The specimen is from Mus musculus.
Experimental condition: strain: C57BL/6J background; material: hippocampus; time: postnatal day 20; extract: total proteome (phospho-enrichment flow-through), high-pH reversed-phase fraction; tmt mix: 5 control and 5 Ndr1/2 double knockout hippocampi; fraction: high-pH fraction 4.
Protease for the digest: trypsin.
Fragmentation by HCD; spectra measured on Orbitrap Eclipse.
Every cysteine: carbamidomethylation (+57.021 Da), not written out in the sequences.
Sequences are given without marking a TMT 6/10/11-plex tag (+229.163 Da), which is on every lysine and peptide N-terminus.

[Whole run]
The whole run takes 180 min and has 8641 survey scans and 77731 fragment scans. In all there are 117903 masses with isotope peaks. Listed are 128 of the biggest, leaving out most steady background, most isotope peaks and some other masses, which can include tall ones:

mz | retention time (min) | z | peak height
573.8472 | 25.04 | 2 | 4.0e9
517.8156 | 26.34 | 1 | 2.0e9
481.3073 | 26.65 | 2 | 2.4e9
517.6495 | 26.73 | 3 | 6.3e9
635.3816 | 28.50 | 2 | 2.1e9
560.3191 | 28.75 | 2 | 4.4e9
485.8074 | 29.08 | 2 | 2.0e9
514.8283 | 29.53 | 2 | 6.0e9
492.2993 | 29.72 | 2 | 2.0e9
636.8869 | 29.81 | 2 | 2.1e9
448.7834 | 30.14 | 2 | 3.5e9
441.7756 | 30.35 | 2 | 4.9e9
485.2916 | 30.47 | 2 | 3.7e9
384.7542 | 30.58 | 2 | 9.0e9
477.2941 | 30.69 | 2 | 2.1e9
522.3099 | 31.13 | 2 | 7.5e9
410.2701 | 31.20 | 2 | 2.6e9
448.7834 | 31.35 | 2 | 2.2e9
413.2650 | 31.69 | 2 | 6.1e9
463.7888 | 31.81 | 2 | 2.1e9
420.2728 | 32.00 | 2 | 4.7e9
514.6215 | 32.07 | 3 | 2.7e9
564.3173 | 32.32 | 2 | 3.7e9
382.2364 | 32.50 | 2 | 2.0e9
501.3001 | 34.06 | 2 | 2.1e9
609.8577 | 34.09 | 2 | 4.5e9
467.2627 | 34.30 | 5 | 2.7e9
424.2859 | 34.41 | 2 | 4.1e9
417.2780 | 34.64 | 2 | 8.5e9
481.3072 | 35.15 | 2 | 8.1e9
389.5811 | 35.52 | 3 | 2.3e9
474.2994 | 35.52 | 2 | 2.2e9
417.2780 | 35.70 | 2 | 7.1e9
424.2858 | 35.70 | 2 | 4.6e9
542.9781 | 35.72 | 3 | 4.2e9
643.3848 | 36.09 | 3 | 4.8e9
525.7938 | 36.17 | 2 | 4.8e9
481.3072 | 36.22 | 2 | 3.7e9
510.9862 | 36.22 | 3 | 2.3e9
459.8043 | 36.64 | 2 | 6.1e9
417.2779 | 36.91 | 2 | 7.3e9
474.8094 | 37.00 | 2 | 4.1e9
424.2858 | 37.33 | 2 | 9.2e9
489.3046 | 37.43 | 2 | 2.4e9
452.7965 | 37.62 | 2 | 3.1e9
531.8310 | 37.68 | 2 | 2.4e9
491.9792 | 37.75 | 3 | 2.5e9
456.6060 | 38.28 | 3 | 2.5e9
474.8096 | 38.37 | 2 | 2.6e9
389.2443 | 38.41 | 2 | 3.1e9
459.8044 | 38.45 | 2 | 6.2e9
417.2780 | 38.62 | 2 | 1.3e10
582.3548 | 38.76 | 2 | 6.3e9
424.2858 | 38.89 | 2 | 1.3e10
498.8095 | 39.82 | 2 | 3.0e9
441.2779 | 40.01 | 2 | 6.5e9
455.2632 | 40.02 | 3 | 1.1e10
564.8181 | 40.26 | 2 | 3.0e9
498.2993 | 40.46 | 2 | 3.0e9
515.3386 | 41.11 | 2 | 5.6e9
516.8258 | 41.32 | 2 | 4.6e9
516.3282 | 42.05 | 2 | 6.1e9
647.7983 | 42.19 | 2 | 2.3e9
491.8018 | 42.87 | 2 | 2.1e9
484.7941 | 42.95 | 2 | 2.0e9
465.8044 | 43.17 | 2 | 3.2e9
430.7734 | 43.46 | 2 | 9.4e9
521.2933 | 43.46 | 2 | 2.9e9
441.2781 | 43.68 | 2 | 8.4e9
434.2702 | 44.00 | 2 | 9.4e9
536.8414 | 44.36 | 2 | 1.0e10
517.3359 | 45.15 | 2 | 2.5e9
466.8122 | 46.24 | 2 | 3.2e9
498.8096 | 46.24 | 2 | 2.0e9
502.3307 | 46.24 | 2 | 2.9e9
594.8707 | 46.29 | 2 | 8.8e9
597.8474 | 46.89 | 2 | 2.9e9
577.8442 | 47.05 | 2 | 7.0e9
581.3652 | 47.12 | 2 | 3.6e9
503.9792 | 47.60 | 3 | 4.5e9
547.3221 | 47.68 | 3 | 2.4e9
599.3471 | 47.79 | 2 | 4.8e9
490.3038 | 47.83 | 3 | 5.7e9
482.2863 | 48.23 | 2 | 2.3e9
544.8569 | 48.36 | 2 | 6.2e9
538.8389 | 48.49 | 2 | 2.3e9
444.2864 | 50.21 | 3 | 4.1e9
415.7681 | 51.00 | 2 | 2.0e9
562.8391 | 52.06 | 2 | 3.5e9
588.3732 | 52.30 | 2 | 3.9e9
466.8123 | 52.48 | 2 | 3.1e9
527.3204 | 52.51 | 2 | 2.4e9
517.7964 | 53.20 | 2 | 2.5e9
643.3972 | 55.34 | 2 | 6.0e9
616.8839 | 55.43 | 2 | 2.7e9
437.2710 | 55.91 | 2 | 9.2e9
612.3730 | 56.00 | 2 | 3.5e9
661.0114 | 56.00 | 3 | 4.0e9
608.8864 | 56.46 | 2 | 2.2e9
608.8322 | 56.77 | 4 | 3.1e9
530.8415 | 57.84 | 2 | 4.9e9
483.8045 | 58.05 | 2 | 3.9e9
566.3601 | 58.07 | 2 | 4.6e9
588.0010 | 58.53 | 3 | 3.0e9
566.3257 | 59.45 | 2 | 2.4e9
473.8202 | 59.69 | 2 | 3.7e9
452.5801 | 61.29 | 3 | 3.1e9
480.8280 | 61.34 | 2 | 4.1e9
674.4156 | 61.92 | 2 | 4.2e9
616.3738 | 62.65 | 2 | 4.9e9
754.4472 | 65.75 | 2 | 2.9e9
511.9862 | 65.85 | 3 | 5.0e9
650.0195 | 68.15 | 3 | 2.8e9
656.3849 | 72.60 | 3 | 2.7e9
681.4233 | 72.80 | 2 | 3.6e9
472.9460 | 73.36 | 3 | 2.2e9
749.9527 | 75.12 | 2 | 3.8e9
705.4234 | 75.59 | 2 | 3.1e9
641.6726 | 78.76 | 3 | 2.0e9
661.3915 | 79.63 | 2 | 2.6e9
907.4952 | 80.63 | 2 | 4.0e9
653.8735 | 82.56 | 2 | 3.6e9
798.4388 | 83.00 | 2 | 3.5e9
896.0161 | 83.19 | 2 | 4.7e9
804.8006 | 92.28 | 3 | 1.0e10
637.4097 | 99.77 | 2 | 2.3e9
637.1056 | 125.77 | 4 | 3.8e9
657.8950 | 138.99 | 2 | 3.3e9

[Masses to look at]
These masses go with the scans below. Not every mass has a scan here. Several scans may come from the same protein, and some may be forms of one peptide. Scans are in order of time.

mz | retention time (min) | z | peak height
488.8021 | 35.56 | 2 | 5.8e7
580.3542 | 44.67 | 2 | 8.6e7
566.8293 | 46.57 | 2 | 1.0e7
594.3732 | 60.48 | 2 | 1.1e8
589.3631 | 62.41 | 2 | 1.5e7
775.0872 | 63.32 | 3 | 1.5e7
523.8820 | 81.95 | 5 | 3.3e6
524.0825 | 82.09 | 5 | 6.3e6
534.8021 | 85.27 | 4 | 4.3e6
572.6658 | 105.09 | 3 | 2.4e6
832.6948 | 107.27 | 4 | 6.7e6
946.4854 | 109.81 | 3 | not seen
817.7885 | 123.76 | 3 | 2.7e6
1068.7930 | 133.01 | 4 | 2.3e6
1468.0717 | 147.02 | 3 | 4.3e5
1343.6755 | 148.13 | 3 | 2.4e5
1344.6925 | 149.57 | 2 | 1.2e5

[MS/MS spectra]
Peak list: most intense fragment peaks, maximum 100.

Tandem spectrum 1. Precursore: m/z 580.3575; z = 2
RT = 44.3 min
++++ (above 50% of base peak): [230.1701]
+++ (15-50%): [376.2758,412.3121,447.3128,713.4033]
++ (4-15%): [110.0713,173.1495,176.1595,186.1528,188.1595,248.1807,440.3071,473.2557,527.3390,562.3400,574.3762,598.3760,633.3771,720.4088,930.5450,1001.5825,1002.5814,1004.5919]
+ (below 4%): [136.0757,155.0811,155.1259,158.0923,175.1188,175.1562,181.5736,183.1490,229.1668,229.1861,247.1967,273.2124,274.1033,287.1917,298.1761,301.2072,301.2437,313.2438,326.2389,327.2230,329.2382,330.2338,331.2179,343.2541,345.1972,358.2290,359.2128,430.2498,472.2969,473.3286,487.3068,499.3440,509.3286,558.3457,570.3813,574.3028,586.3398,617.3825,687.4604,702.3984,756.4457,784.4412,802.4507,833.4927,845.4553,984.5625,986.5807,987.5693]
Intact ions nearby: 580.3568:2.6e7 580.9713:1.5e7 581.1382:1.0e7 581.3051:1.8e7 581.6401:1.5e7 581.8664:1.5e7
Proposed sequence: PISADAK (confidence 85%)
What each peak is:
376.28	y1+
447.31	y2+
562.34	y3+
633.38	y4+
720.41	y5+
833.49	y6+
327.22	b1+
440.31	b2+
527.34	b3+
598.38	b4+
713.40	b5+
784.44	b6+
702.40	y5-H2O+
509.33	b3-H2O+
412.31	a2+
499.34	a3+
570.38	a4+
756.45	a6+
274.10	int(SAD)
230.17	cleaved tag

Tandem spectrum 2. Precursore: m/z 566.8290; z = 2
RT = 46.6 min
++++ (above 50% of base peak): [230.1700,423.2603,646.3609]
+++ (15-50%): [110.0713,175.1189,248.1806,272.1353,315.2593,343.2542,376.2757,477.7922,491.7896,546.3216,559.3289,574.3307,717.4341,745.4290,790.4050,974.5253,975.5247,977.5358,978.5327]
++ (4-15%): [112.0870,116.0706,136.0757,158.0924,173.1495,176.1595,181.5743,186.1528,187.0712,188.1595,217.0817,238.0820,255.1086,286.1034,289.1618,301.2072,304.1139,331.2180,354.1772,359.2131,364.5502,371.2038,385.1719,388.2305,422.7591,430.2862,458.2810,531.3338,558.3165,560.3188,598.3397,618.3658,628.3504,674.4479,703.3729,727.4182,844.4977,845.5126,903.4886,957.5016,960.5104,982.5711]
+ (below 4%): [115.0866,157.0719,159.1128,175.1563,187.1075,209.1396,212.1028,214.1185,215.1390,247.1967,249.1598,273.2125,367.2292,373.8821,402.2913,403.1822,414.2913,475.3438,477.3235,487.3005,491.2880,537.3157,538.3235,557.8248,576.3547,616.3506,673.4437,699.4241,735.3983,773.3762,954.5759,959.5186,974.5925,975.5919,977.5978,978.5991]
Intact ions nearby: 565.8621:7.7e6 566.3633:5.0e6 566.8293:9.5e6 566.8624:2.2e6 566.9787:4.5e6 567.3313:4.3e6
Proposed sequence: LSESVVNR (confidence 99%)
What each peak is:
175.12	y1+
289.16	y2+
388.23	y3+
487.30	y4+
574.33	y5+
703.37	y6+
790.41	y7+
343.25	b1+
430.29	b2+
559.33	b3+
646.36	b4+
745.43	b5+
844.50	b6+
158.09	y1-NH3+
272.14	y2-NH3+
371.20	y3-NH3+
773.38	y7-NH3+
628.35	b4-H2O+
727.42	b5-H2O+
315.26	a1+
402.29	a2+
531.33	a3+
618.37	a4+
717.43	a5+
557.82	p-H2O++
558.32	p-NH3++
286.10	int(SES-H2O)
304.11	int(SES)
403.18	int(SESV)
112.09	R-NH3 immonium
230.17	cleaved tag

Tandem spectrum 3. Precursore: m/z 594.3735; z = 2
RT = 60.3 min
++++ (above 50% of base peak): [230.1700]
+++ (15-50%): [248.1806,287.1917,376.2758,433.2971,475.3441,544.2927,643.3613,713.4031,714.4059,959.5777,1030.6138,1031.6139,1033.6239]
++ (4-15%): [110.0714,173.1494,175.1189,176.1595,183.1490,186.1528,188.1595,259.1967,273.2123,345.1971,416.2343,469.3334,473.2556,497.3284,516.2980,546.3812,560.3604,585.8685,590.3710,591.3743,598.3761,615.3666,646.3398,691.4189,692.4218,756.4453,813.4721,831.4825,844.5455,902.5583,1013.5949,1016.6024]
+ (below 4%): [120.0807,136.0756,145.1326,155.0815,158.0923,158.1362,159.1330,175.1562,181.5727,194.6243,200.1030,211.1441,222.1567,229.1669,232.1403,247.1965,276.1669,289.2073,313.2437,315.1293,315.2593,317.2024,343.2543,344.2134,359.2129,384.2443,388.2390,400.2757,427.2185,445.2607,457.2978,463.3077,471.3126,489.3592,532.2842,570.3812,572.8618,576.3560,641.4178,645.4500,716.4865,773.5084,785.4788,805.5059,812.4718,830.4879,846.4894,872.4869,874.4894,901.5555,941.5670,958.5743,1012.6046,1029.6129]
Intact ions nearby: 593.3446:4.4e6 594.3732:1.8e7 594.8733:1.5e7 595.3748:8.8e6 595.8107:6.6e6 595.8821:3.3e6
Proposed sequence: GPLTDVK (confidence 95%)
What each peak is:
376.28	y1+
475.34	y2+
590.37	y3+
691.42	y4+
901.56	y6+
287.19	b1+
384.24	b2+
497.33	b3+
598.38	b4+
713.40	b5+
812.47	b6+
259.20	a1+
469.33	a3+
570.38	a4+
427.22	int(PLTD)
230.17	cleaved tag

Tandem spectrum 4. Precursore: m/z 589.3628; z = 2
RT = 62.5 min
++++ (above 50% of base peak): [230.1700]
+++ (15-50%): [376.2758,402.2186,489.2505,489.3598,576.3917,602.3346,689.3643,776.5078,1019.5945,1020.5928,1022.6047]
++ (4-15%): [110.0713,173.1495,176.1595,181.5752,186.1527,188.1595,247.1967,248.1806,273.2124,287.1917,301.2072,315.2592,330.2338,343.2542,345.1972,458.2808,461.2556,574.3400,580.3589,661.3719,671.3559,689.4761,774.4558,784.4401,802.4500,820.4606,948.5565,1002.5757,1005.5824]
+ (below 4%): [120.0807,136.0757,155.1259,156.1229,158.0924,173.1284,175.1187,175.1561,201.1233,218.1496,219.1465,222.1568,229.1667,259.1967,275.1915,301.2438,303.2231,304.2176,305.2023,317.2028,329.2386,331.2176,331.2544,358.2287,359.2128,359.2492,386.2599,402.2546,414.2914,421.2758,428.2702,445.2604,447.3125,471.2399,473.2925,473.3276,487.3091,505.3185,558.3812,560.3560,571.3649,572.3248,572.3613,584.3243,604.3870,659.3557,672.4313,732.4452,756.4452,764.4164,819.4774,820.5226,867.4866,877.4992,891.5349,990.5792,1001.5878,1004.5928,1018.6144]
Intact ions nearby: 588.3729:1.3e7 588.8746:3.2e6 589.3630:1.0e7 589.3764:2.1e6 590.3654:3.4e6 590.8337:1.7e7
Proposed sequence: GDSLSLK (confidence 90%); GDSISIK (confidence 5%)
What each peak is for the first candidate:
376.28	y1+
489.36	y2+
576.39	y3+
689.48	y4+
776.51	y5+
891.53	y6+
287.19	b1+
402.22	b2+
489.25	b3+
602.33	b4+
689.36	b5+
802.45	b6+
359.25	y1-NH3+
558.38	y3-H2O+
471.24	b3-H2O+
584.32	b4-H2O+
671.36	b5-H2O+
784.44	b6-H2O+
259.20	a1+
461.26	a3+
574.34	a4+
661.37	a5+
774.46	a6+
580.36	p-H2O++
230.17	cleaved tag

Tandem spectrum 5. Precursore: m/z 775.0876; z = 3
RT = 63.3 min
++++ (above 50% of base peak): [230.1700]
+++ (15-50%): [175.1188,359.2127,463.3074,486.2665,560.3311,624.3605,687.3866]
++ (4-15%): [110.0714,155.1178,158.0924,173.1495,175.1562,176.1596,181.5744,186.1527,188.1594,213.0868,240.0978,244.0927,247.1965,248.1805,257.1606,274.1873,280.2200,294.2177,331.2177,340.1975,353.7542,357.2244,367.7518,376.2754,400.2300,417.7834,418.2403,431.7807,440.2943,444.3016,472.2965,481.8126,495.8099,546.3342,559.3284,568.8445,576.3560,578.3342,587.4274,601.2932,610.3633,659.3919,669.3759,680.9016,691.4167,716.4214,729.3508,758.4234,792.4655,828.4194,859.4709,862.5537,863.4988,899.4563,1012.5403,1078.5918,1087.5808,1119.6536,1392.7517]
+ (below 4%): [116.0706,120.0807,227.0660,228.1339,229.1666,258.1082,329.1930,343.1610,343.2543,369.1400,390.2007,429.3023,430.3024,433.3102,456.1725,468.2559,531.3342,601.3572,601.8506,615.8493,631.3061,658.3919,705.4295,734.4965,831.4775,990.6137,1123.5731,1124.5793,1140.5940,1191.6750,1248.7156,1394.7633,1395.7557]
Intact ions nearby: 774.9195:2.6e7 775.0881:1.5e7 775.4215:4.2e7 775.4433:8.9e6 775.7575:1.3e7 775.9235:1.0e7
Proposed sequence: KFQQEQLAVQDEM[+15.9949]VR (confidence 99%)
What each peak is:
175.12	y1+
274.19	y2+
587.43	b1+
294.22	b1++
734.50	b2+
367.75	b2++
862.55	b3+
431.78	b3++
990.61	b4+
495.81	b4++
1119.65	b5+
560.33	b5++
624.36	b6++
680.90	b7++
716.42	b8++
158.09	y1-NH3+
257.16	y2-NH3+
357.22	y3-CH4SO+
486.27	y4-CH4SO+
601.29	y5-CH4SO+
729.35	y6-CH4SO+
828.42	y7-CH4SO+
899.46	y8-CH4SO+
1012.54	y9-CH4SO+
1140.59	y10-CH4SO+
615.85	b6-NH3++
343.16	int(VQD)
120.08	F immonium
230.17	cleaved tag

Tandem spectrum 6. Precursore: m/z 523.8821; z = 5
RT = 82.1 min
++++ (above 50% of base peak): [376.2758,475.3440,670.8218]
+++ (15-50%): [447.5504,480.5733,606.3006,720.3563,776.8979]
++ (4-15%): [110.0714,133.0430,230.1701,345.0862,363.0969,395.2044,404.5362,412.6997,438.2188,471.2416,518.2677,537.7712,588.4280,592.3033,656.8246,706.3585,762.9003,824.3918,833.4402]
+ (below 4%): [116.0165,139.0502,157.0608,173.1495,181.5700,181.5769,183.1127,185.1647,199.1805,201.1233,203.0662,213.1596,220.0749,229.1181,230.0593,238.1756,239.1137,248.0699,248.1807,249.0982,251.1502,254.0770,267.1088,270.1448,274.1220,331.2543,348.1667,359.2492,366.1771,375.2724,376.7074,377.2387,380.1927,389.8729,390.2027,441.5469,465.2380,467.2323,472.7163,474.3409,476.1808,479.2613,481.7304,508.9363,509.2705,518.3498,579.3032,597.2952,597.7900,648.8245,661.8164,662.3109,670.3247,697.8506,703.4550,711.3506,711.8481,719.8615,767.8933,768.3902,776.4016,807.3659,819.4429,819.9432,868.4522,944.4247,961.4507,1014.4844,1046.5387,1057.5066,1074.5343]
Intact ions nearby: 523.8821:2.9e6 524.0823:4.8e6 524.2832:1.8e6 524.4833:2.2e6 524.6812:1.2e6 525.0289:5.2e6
Proposed sequence: CYRDHLHEVLLCSDLVK (confidence 99%)
What each peak is:
376.28	y1+
475.34	y2+
238.18	y2++
588.43	y3+
703.46	y4+
390.20	b1+
824.39	b4+
412.70	b4++
961.45	b5+
1074.53	b6+
537.77	b6++
606.30	b7++
404.54	b7+++
670.82	b8++
447.55	b8+++
720.36	b9++
480.57	b9+++
776.90	b10++
518.27	b10+++
833.44	b11++
1014.48	b14++
359.25	y1-NH3+
807.37	b4-NH3+
944.42	b5-NH3+
472.72	b5-NH3++
1057.51	b6-NH3+
597.30	b7-H2O++
597.79	b7-NH3++
661.82	b8-H2O++
662.31	b8-NH3++
711.35	b9-H2O++
711.85	b9-NH3++
767.89	b10-H2O++
768.39	b10-NH3++
1046.54	a6+
185.16	int(VL-CO)
201.12	int(EV-CO)
203.07	int(SD)
213.16	int(VL)
220.07	int(CS-CO)
229.12	int(EV)
230.06	int(CS-H2O)
239.11	int(HE-CO)
248.07	int(CS)
249.10	int(HE-H2O)
251.15	int(HL)
267.11	int(HE)
274.12	int(LC)
345.09	int(CSD-H2O)
363.10	int(CSD)
366.18	int(DHL)
380.19	int(LHE)
476.18	int(LCSD)
479.26	int(LHEV)
110.07	H immonium
133.04	C(cam) immonium
230.17	cleaved tag

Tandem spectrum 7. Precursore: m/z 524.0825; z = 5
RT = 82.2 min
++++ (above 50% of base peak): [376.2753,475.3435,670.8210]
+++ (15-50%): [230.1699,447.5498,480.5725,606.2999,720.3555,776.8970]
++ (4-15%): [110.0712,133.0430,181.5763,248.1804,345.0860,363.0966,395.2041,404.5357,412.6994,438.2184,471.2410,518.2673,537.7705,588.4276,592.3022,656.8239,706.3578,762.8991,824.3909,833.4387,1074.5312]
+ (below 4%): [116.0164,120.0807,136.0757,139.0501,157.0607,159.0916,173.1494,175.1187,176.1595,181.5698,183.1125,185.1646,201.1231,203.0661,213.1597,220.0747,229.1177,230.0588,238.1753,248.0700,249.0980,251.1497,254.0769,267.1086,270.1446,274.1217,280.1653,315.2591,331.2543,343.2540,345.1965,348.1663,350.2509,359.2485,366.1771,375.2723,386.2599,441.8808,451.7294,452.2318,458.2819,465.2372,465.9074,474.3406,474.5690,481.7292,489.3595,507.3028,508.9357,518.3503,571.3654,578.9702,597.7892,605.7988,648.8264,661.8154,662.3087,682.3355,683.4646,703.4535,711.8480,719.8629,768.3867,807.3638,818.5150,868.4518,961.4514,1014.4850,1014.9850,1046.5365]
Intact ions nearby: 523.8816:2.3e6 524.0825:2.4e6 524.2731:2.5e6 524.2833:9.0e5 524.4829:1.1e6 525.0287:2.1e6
Proposed sequence: CYRDHLHEVLLCSDLVK picked at isotope +1 (confidence 99%)
What each peak is:
376.28	y1+
475.34	y2+
238.18	y2++
588.43	y3+
703.45	y4+
824.39	b4+
412.70	b4++
961.45	b5+
1074.53	b6+
537.77	b6++
606.30	b7++
404.54	b7+++
670.82	b8++
447.55	b8+++
720.36	b9++
480.57	b9+++
776.90	b10++
518.27	b10+++
833.44	b11++
1014.49	b14++
359.25	y1-NH3+
807.36	b4-NH3+
597.79	b7-NH3++
661.82	b8-H2O++
662.31	b8-NH3++
711.85	b9-NH3++
768.39	b10-NH3++
1046.54	a6+
185.16	int(VL-CO)
201.12	int(EV-CO)
203.07	int(SD)
213.16	int(VL)
220.07	int(CS-CO)
229.12	int(EV)
230.06	int(CS-H2O)
248.07	int(CS)
249.10	int(HE-H2O)
251.15	int(HL)
267.11	int(HE)
274.12	int(LC)
345.09	int(CSD-H2O)
363.10	int(CSD)
366.18	int(DHL)
110.07	H immonium
133.04	C(cam) immonium
136.08	Y immonium
230.17	cleaved tag
1014.99	b14++ M+1

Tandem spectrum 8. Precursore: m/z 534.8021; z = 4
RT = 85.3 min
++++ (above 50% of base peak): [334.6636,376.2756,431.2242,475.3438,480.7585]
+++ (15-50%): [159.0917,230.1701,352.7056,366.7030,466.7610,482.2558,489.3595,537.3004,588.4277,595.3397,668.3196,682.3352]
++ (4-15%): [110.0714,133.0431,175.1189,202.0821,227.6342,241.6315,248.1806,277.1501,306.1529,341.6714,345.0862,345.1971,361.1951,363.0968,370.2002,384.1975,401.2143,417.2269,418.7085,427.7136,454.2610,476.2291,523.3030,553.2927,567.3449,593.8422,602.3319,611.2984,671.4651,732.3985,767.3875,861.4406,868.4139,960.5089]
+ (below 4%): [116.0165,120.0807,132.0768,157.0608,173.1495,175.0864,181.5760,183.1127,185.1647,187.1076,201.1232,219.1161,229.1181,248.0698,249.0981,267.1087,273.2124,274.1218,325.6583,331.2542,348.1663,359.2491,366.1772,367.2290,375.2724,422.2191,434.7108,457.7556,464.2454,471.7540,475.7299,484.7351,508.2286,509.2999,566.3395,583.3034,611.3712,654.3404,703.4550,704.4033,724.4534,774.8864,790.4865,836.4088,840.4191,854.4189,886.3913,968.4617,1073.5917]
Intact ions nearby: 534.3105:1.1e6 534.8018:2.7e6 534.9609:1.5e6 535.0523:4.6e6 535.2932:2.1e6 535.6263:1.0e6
Compared with scan 6, this peptide measures about 479.19 Da lighter. Shared peaks include scan 6's y1+, y2+, y3+ and y4+. Moved by the same mass, divided by the ion's charge: scan 6's b4+ to 345.20 (b1+ here), b5+ to 482.26 (b2+ here), b6+ to 595.34 (b3+ here), b7++ to 366.70 (b4++ here), b8++ to 431.22 (b5++ here).
Proposed sequence: DHLHEVLLCSDLVK (confidence 99%)
What each peak is:
376.28	y1+
475.34	y2+
588.43	y3+
703.46	y4+
790.49	y5+
345.20	b1+
482.26	b2+
241.63	b2++
595.34	b3+
732.40	b4+
366.70	b4++
861.44	b5+
431.22	b5++
960.51	b6+
480.76	b6++
1073.59	b7+
537.30	b7++
593.84	b8++
774.89	b11++
359.25	y1-NH3+
466.76	y6-H2O++
523.30	y7-H2O++
464.25	b2-H2O+
422.22	b5-H2O++
471.75	b6-H2O++
454.26	a2+
567.34	a3+
704.40	a4+
201.12	int(EV-CO)
229.12	int(EV)
248.07	int(CS)
249.10	int(HE-H2O)
267.11	int(HE)
274.12	int(LC)
345.09	int(CSD-H2O)
348.17	int(HEV-H2O)
363.10	int(CSD)
366.18	int(HEV)
110.07	H immonium
133.04	C(cam) immonium
230.17	cleaved tag

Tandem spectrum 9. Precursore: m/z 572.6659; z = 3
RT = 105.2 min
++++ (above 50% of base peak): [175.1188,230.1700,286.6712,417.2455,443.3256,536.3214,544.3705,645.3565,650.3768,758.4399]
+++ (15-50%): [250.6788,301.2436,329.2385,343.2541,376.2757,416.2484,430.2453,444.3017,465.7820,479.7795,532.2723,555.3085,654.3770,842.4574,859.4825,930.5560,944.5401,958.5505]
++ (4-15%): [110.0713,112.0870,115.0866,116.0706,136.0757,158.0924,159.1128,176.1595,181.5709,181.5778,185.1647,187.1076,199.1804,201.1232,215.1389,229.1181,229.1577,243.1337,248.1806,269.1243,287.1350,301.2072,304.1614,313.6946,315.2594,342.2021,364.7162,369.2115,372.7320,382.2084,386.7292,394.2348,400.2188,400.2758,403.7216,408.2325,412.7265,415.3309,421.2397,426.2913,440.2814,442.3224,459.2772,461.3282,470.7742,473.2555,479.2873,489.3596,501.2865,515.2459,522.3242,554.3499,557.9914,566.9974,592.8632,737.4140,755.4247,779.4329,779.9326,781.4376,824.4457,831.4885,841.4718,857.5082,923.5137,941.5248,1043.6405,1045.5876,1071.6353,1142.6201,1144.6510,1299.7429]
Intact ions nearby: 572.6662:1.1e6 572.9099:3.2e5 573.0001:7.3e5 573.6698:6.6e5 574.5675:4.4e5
Proposed sequence: ARDVTSVLIDLER (confidence 99%)
What each peak is:
175.12	y1+
304.16	y2+
417.25	y3+
532.27	y4+
645.36	y5+
758.44	y6+
857.51	y7+
944.54	y8+
1045.59	y9+
1144.65	y10+
301.21	b1+
229.16	b2++
286.67	b3++
386.73	b5++
859.48	b6+
430.25	b6++
958.55	b7+
479.78	b7++
1071.64	b8+
536.32	b8++
592.86	b9++
1299.74	b10+
650.38	b10++
158.09	y1-NH3+
287.14	y2-NH3+
400.22	y3-NH3+
515.25	y4-NH3+
440.28	b2-NH3+
555.31	b3-NH3+
654.38	b4-NH3+
755.42	b5-NH3+
841.47	b6-H2O+
842.46	b6-NH3+
421.24	b6-H2O++
941.52	b7-NH3+
470.77	b7-H2O++
831.49	a6+
930.56	a7+
1043.64	a8+
159.11	int(SV-CO)
187.11	int(SV)
201.12	int(VT)
215.14	int(LE-CO)
229.12	int(ID)
243.13	int(LE)
342.20	int(LID)
112.09	R-NH3 immonium
230.17	cleaved tag

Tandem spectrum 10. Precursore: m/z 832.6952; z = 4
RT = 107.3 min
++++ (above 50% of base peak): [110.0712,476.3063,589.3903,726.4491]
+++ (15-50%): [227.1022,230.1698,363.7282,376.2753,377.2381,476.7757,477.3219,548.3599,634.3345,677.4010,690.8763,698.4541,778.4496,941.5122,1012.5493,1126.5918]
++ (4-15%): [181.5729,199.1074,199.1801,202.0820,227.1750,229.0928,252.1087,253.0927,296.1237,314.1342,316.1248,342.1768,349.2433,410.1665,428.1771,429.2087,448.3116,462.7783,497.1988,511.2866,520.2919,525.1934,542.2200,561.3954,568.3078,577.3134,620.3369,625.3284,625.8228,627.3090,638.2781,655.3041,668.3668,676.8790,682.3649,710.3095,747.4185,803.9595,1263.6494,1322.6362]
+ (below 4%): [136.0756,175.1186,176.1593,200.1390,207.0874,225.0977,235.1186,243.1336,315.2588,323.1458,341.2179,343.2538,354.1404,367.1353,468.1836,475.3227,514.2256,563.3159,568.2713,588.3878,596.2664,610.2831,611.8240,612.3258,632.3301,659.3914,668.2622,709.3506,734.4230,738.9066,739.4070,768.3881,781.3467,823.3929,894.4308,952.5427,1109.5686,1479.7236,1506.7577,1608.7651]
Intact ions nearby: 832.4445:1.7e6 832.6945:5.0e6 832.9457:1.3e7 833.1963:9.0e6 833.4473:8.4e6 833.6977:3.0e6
Proposed sequence: FVIHPESNNLIIIETDHNAYTEATK (confidence 99%)
What each peak is:
376.28	y1+
477.32	y2+
548.36	y3+
677.40	y4+
778.45	y5+
941.51	y6+
1012.55	y7+
1126.59	y8+
1263.65	y9+
632.33	y9++
1479.72	y11+
1608.77	y12+
377.24	b1+
476.31	b2+
589.39	b3+
726.45	b4+
363.73	b4++
952.54	b6+
476.78	b6++
520.29	b7++
577.31	b8++
634.33	b9++
690.88	b10++
747.42	b11++
803.96	b12++
659.39	y4-H2O+
1109.57	y8-NH3+
511.29	b7-H2O++
568.31	b8-H2O++
625.33	b9-H2O++
625.82	b9-NH3++
682.36	b10-NH3++
738.91	b11-NH3++
349.24	a1+
448.31	a2+
561.40	a3+
698.45	a4+
199.11	int(PE-CO)
199.18	int(LI-CO)
202.08	int(SN)
225.10	int(DH-CO)
227.10	int(PE)
227.18	int(LI)
229.09	int(NN)
235.12	int(HP)
243.13	int(IE)
252.11	int(HN)
253.09	int(DH)
296.12	int(PES-H2O)
314.13	int(PES)
316.12	int(SNN)
323.15	int(HNA)
341.22	int(NLI)
342.18	int(NNL)
354.14	int(TDH)
367.14	int(DHN)
428.18	int(PESN)
429.21	int(SNNL)
468.18	int(TDHN)
542.22	int(PESNN)
655.30	int(PESNNL)
110.07	H immonium
136.08	Y immonium
230.17	cleaved tag
739.41	b11-NH3++ M+1

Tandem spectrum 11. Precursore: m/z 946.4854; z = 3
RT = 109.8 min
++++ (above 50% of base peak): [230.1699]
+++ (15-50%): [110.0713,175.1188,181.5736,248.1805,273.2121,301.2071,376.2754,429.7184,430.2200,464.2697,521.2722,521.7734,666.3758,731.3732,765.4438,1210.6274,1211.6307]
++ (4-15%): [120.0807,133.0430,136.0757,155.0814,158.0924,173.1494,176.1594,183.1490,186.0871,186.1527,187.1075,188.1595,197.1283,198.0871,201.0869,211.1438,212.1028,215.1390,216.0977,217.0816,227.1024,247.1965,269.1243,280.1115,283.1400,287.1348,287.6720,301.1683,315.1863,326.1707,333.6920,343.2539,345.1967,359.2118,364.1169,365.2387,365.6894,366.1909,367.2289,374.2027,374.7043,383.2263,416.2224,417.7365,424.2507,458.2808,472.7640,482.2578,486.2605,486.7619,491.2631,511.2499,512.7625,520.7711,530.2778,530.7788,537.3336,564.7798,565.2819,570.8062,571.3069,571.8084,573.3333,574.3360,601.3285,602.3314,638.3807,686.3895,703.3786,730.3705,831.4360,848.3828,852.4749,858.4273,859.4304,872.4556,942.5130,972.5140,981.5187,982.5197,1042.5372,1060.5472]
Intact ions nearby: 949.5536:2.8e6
Proposed sequence: HGLEVSEM[+15.9949]AVSELPGNPNAVWTVR (confidence 90%)
What each peak is:
175.12	y1+
942.51	y8+
1210.63	y11+
367.23	b1+
424.25	b2+
537.33	b3+
666.38	b4+
333.69	b4++
765.44	b5+
383.23	b5++
852.47	b6+
981.52	b7+
491.26	b7++
564.78	b8++
158.09	y1-NH3+
417.74	b6-H2O++
482.26	b7-H2O++
638.38	a4+
110.07	H immonium
230.17	cleaved tag
565.28	b8++ M+1
1211.63	y11+ M+1

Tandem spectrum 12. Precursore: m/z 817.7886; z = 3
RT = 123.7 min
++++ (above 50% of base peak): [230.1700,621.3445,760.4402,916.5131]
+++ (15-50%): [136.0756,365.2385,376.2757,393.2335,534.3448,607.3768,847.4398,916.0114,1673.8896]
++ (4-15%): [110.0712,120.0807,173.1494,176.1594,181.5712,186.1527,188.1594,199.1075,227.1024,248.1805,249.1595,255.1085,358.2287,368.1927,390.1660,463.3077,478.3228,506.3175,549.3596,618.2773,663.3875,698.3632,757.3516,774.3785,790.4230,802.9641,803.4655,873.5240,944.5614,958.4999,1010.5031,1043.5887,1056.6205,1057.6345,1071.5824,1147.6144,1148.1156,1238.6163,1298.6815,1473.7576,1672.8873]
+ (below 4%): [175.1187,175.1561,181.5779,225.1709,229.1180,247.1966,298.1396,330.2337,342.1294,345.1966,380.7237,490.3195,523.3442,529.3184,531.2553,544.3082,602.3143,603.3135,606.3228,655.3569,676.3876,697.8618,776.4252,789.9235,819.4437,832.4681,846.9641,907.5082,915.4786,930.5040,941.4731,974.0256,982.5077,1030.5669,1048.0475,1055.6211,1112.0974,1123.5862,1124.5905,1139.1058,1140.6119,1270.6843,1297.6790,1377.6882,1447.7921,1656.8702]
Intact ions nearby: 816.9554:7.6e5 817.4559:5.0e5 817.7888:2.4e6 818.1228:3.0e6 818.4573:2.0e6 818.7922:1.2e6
Proposed sequence: YLDPEYIDRIAIPEASK (confidence 99%)
What each peak is:
376.28	y1+
463.31	y2+
534.34	y3+
663.39	y4+
760.44	y5+
380.72	y5++
873.52	y6+
944.56	y7+
607.38	y9++
802.96	y12++
916.01	y14++
393.23	b1+
506.32	b2+
621.34	b3+
847.44	b5+
1010.50	b6+
1123.59	b7+
1238.62	b8+
697.86	b9++
789.92	b11++
1377.69	b9-NH3+
365.24	a1+
478.32	a2+
819.44	a5+
982.51	a6+
199.11	int(PE-CO)
227.10	int(PE)
229.12	int(LD)
298.14	int(PEA)
342.13	int(DPE)
390.17	int(PEY)
618.28	int(PEYID)
774.38	int(PEYIDR)
136.08	Y immonium
230.17	cleaved tag
790.42	b11++ M+1
803.47	y12++ M+1
916.51	y14++ M+1
1124.59	b7+ M+1

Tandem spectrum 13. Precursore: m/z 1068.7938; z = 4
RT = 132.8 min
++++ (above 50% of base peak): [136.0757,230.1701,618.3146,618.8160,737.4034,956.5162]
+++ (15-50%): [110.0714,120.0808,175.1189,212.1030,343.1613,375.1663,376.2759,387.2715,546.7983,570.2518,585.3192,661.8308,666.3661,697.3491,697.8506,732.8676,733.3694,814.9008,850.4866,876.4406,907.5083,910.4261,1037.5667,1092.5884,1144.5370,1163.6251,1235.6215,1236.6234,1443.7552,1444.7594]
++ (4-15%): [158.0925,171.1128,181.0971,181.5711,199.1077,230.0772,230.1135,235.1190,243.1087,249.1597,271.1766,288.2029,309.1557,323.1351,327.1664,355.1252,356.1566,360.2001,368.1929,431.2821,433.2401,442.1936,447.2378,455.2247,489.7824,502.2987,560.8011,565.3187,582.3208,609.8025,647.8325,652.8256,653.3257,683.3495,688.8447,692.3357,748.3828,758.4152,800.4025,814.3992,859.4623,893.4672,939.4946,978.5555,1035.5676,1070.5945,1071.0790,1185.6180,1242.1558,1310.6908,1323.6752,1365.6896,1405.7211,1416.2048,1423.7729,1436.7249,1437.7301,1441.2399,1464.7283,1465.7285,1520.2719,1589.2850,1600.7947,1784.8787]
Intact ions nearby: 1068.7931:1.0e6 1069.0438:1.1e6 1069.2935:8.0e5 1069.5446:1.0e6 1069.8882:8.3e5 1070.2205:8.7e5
Proposed sequence: SREYQLNDSAAYYLNDLDRIAQPNYIPTQQDVLR (confidence 90%)
What each peak is:
175.12	y1+
288.20	y2+
387.27	y3+
502.30	y4+
758.42	y6+
859.46	y7+
956.52	y8+
1443.76	y12+
893.47	b5+
447.24	b5++
560.80	b7++
1235.62	b8+
618.31	b8++
661.83	b9++
697.35	b10++
1464.73	b11+
732.87	b11++
814.40	b12++
158.09	y1-NH3+
271.18	y2-NH3+
939.49	y8-NH3+
585.32	b3-NH3+
748.38	b4-NH3+
876.44	b5-NH3+
609.80	b8-NH3++
652.83	b9-H2O++
1436.72	a11+
212.10	int(SAA-H2O)
230.11	int(SAA)
309.16	int(PTQ-H2O)
327.17	int(PTQ)
343.16	int(LND)
375.17	int(PNY)
455.22	int(PTQQ)
570.25	int(PTQQD)
136.08	Y immonium
230.17	cleaved tag
618.82	b8++ M+1
653.33	b9-H2O++ M+1
697.85	b10++ M+1
733.37	b11++ M+1
814.90	b12++ M+1
1236.62	b8+ M+1
1437.73	a11+ M+1
1444.76	y12+ M+1
1465.73	b11+ M+1

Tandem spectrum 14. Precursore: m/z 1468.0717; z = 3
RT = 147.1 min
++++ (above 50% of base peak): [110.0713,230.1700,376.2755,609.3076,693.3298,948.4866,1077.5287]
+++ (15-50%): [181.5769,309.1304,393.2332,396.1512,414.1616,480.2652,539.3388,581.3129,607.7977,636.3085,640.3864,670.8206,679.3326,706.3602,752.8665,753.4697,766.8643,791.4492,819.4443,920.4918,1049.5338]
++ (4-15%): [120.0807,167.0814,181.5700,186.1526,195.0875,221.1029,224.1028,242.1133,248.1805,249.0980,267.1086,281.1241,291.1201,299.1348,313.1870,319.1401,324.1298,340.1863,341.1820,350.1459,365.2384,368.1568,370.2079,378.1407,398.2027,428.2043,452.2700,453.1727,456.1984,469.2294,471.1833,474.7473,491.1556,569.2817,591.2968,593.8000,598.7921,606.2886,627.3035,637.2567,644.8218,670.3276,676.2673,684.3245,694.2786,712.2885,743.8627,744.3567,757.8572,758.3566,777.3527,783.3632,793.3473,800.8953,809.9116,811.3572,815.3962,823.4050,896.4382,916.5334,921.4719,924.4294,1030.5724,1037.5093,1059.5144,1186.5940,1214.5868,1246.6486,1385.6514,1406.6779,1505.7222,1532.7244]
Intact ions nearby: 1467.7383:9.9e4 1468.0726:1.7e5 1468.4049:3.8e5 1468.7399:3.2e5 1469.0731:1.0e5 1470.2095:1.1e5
Proposed sequence: YSEPLEEHGNFLITVPGGSDGPSGVLICSENYITYK picked at isotope +1 (confidence 99%)
What each peak is:
376.28	y1+
539.34	y2+
640.39	y3+
753.47	y4+
916.53	y5+
1030.57	y6+
1246.65	y8+
1406.68	y9+
393.23	b1+
480.27	b2+
609.31	b3+
706.36	b4+
819.44	b5+
948.49	b6+
1077.53	b7+
1214.59	b8+
607.80	b8++
636.31	b9++
1385.65	b10+
693.33	b10++
1532.72	b11+
766.86	b11++
823.41	b12++
591.30	b3-H2O+
1059.51	b7-H2O+
598.79	b8-H2O++
627.30	b9-H2O++
684.32	b10-H2O++
757.86	b11-H2O++
758.36	b11-NH3++
921.47	b14-H2O++
365.24	a1+
452.27	a2+
581.31	a3+
791.45	a5+
920.49	a6+
1049.53	a7+
1186.59	a8+
195.09	int(HG)
224.10	int(GPS-H2O)
242.11	int(GPS)
249.10	int(EH-H2O)
267.11	int(EH)
299.13	int(PGGS)
309.13	int(HGN)
319.14	int(GNF)
324.13	int(EHG)
340.19	int(EPL)
341.18	int(PSGV)
378.14	int(EEH-H2O)
396.15	int(EEH)
414.16	int(PGGSD)
453.17	int(EEHG)
456.20	int(HGNF)
469.23	int(EPLE)
471.18	int(PGGSDG)
491.16	int(CSEN)
606.29	int(PLEEH)
110.07	H immonium
120.08	F immonium
230.17	cleaved tag

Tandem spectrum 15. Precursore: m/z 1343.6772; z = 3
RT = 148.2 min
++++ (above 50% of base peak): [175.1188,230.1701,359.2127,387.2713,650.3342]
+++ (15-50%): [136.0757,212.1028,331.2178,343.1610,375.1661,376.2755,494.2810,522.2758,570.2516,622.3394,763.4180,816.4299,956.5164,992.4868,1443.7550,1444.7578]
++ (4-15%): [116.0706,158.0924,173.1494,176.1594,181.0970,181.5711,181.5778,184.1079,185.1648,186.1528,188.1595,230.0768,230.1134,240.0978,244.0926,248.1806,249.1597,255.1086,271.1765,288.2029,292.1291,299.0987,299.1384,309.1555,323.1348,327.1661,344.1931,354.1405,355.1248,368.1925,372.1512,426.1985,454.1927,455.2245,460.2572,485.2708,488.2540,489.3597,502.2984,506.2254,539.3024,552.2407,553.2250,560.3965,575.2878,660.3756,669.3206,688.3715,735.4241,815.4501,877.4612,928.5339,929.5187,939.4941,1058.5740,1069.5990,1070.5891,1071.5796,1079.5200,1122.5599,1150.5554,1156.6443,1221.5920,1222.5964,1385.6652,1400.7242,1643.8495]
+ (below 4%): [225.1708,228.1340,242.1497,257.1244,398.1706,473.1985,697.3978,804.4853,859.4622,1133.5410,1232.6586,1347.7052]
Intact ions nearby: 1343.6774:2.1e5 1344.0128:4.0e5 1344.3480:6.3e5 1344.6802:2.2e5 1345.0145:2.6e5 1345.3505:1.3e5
Relative to scan 13, this peptide measures about 243.14 Da lighter. The peaks in common include that scan's y1+, y2+, y3+, y4+, y7+, y8+ and y12+. Shifted by that mass: that scan's b5+ to 650.33 (b3+ here), b8+ to 992.49 (b6+ here), b11+ to 1221.59 (b9+ here).
Proposed sequence: EYQLNDSAAYYLNDLDRIAQPNYIPTQQDVLR (confidence 99%)
What each peak is:
175.12	y1+
288.20	y2+
387.27	y3+
502.30	y4+
859.46	y7+
956.52	y8+
1069.60	y9+
1232.66	y10+
1443.76	y12+
359.21	b1+
522.28	b2+
650.33	b3+
763.42	b4+
877.46	b5+
992.49	b6+
1079.52	b7+
1150.56	b8+
1221.59	b9+
158.09	y1-NH3+
271.18	y2-NH3+
485.27	y4-NH3+
939.49	y8-NH3+
1133.54	b8-NH3+
331.22	a1+
494.28	a2+
622.34	a3+
735.42	a4+
1122.56	a8+
184.11	int(PN-CO)
212.10	int(PN)
228.13	int(LN)
230.08	int(ND)
230.11	int(TQ)
242.15	int(QL)
244.09	int(QD)
257.12	int(QQ)
292.13	int(YQ)
309.16	int(PTQ-H2O)
327.17	int(PTQ)
343.16	int(LND)
372.15	int(QQD)
375.17	int(PNY)
398.17	int(AYY)
455.22	int(PTQQ)
473.20	int(TQQD)
506.23	int(YLND)
570.25	int(PTQQD)
669.32	int(PTQQDV)
136.08	Y immonium
230.17	cleaved tag
1222.60	b9+ M+1
1444.76	y12+ M+1

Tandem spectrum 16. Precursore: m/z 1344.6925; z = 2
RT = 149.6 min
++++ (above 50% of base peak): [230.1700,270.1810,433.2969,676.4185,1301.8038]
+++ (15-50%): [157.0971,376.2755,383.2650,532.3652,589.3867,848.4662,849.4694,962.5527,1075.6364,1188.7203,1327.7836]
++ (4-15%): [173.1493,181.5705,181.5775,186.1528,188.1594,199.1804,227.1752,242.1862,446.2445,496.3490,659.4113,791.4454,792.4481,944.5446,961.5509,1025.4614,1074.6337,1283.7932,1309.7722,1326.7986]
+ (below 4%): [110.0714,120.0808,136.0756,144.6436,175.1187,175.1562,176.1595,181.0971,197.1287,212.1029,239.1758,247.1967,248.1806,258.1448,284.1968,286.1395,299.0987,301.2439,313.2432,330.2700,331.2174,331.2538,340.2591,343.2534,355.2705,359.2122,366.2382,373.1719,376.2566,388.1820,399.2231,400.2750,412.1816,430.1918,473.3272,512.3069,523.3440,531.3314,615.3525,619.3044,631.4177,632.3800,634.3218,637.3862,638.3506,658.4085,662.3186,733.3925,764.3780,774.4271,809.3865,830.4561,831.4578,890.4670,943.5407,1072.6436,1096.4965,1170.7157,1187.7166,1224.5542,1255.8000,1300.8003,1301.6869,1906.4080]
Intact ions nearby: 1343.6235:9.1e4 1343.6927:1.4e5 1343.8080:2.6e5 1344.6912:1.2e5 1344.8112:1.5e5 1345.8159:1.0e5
Proposed sequence: TDSEFTDAQLEIFPVENFK (confidence 85%)
What each peak is:
376.28	y1+
523.34	y2+
637.39	y3+
962.55	y6+
331.22	b1+
446.24	b2+
662.32	b4+
809.39	b5+
1025.46	b7+
1096.50	b8+
1224.55	b9+
848.47	y5-NH3+
944.54	y6-H2O+
634.32	a4+
120.08	F immonium
230.17	cleaved tag

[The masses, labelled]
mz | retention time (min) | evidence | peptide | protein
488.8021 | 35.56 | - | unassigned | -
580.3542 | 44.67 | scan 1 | PISADAK | -
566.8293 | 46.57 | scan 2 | LSESVVNR | Chchd6
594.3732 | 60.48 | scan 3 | GPLTDVK | Chchd6
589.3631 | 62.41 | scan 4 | GDSLSLK | Adar
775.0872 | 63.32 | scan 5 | KFQQEQLAVQDEM[+15.9949]VR | Chchd6
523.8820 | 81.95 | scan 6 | CYRDHLHEVLLCSDLVK | Chchd6
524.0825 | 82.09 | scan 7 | CYRDHLHEVLLCSDLVK picked at isotope +1 | Chchd6
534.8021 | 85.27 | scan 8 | DHLHEVLLCSDLVK | Chchd6
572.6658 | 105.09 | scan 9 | ARDVTSVLIDLER | Adar
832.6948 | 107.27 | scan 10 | FVIHPESNNLIIIETDHNAYTEATK | Sf3b3
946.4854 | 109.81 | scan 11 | HGLEVSEM[+15.9949]AVSELPGNPNAVWTVR | Sf3b3
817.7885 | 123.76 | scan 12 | YLDPEYIDRIAIPEASK | Dctn3
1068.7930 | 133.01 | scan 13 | SREYQLNDSAAYYLNDLDRIAQPNYIPTQQDVLR | Gnai1
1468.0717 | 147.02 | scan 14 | YSEPLEEHGNFLITVPGGSDGPSGVLICSENYITYK picked at isotope +1 | Sf3b3
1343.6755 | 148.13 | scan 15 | EYQLNDSAAYYLNDLDRIAQPNYIPTQQDVLR | Gnai1
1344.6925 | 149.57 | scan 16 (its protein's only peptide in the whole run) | TDSEFTDAQLEIFPVENFK | Ap4e1 (rests on one peptide)

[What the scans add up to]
- Scans 2, 3, 5, 6, 7 and 8: 5 peptides of MICOS complex subunit Mic25 (Chchd6, Q91VN4). These scans cover residues 30-37, 100-106, 127-141 and 245-261 of its 273 residues.
- Scans 4 and 9: 2 peptides of Double-stranded RNA-specific adenosine deaminase (Adar, Q99MU3). These scans cover residues 280-292 and 845-851 of its 1178 residues.
- Scans 10, 11 and 14: 3 peptides of Splicing factor 3B subunit 3 (Sf3b3, Q921M3). These scans cover residues 224-259, 440-463 and 788-812 of its 1217 residues.
- Scans 13 and 15: 2 peptides of Guanine nucleotide-binding protein G(i) subunit alpha-1 (Gnai1, B2RSH2). These scans cover residues 143-176 of its 354 residues.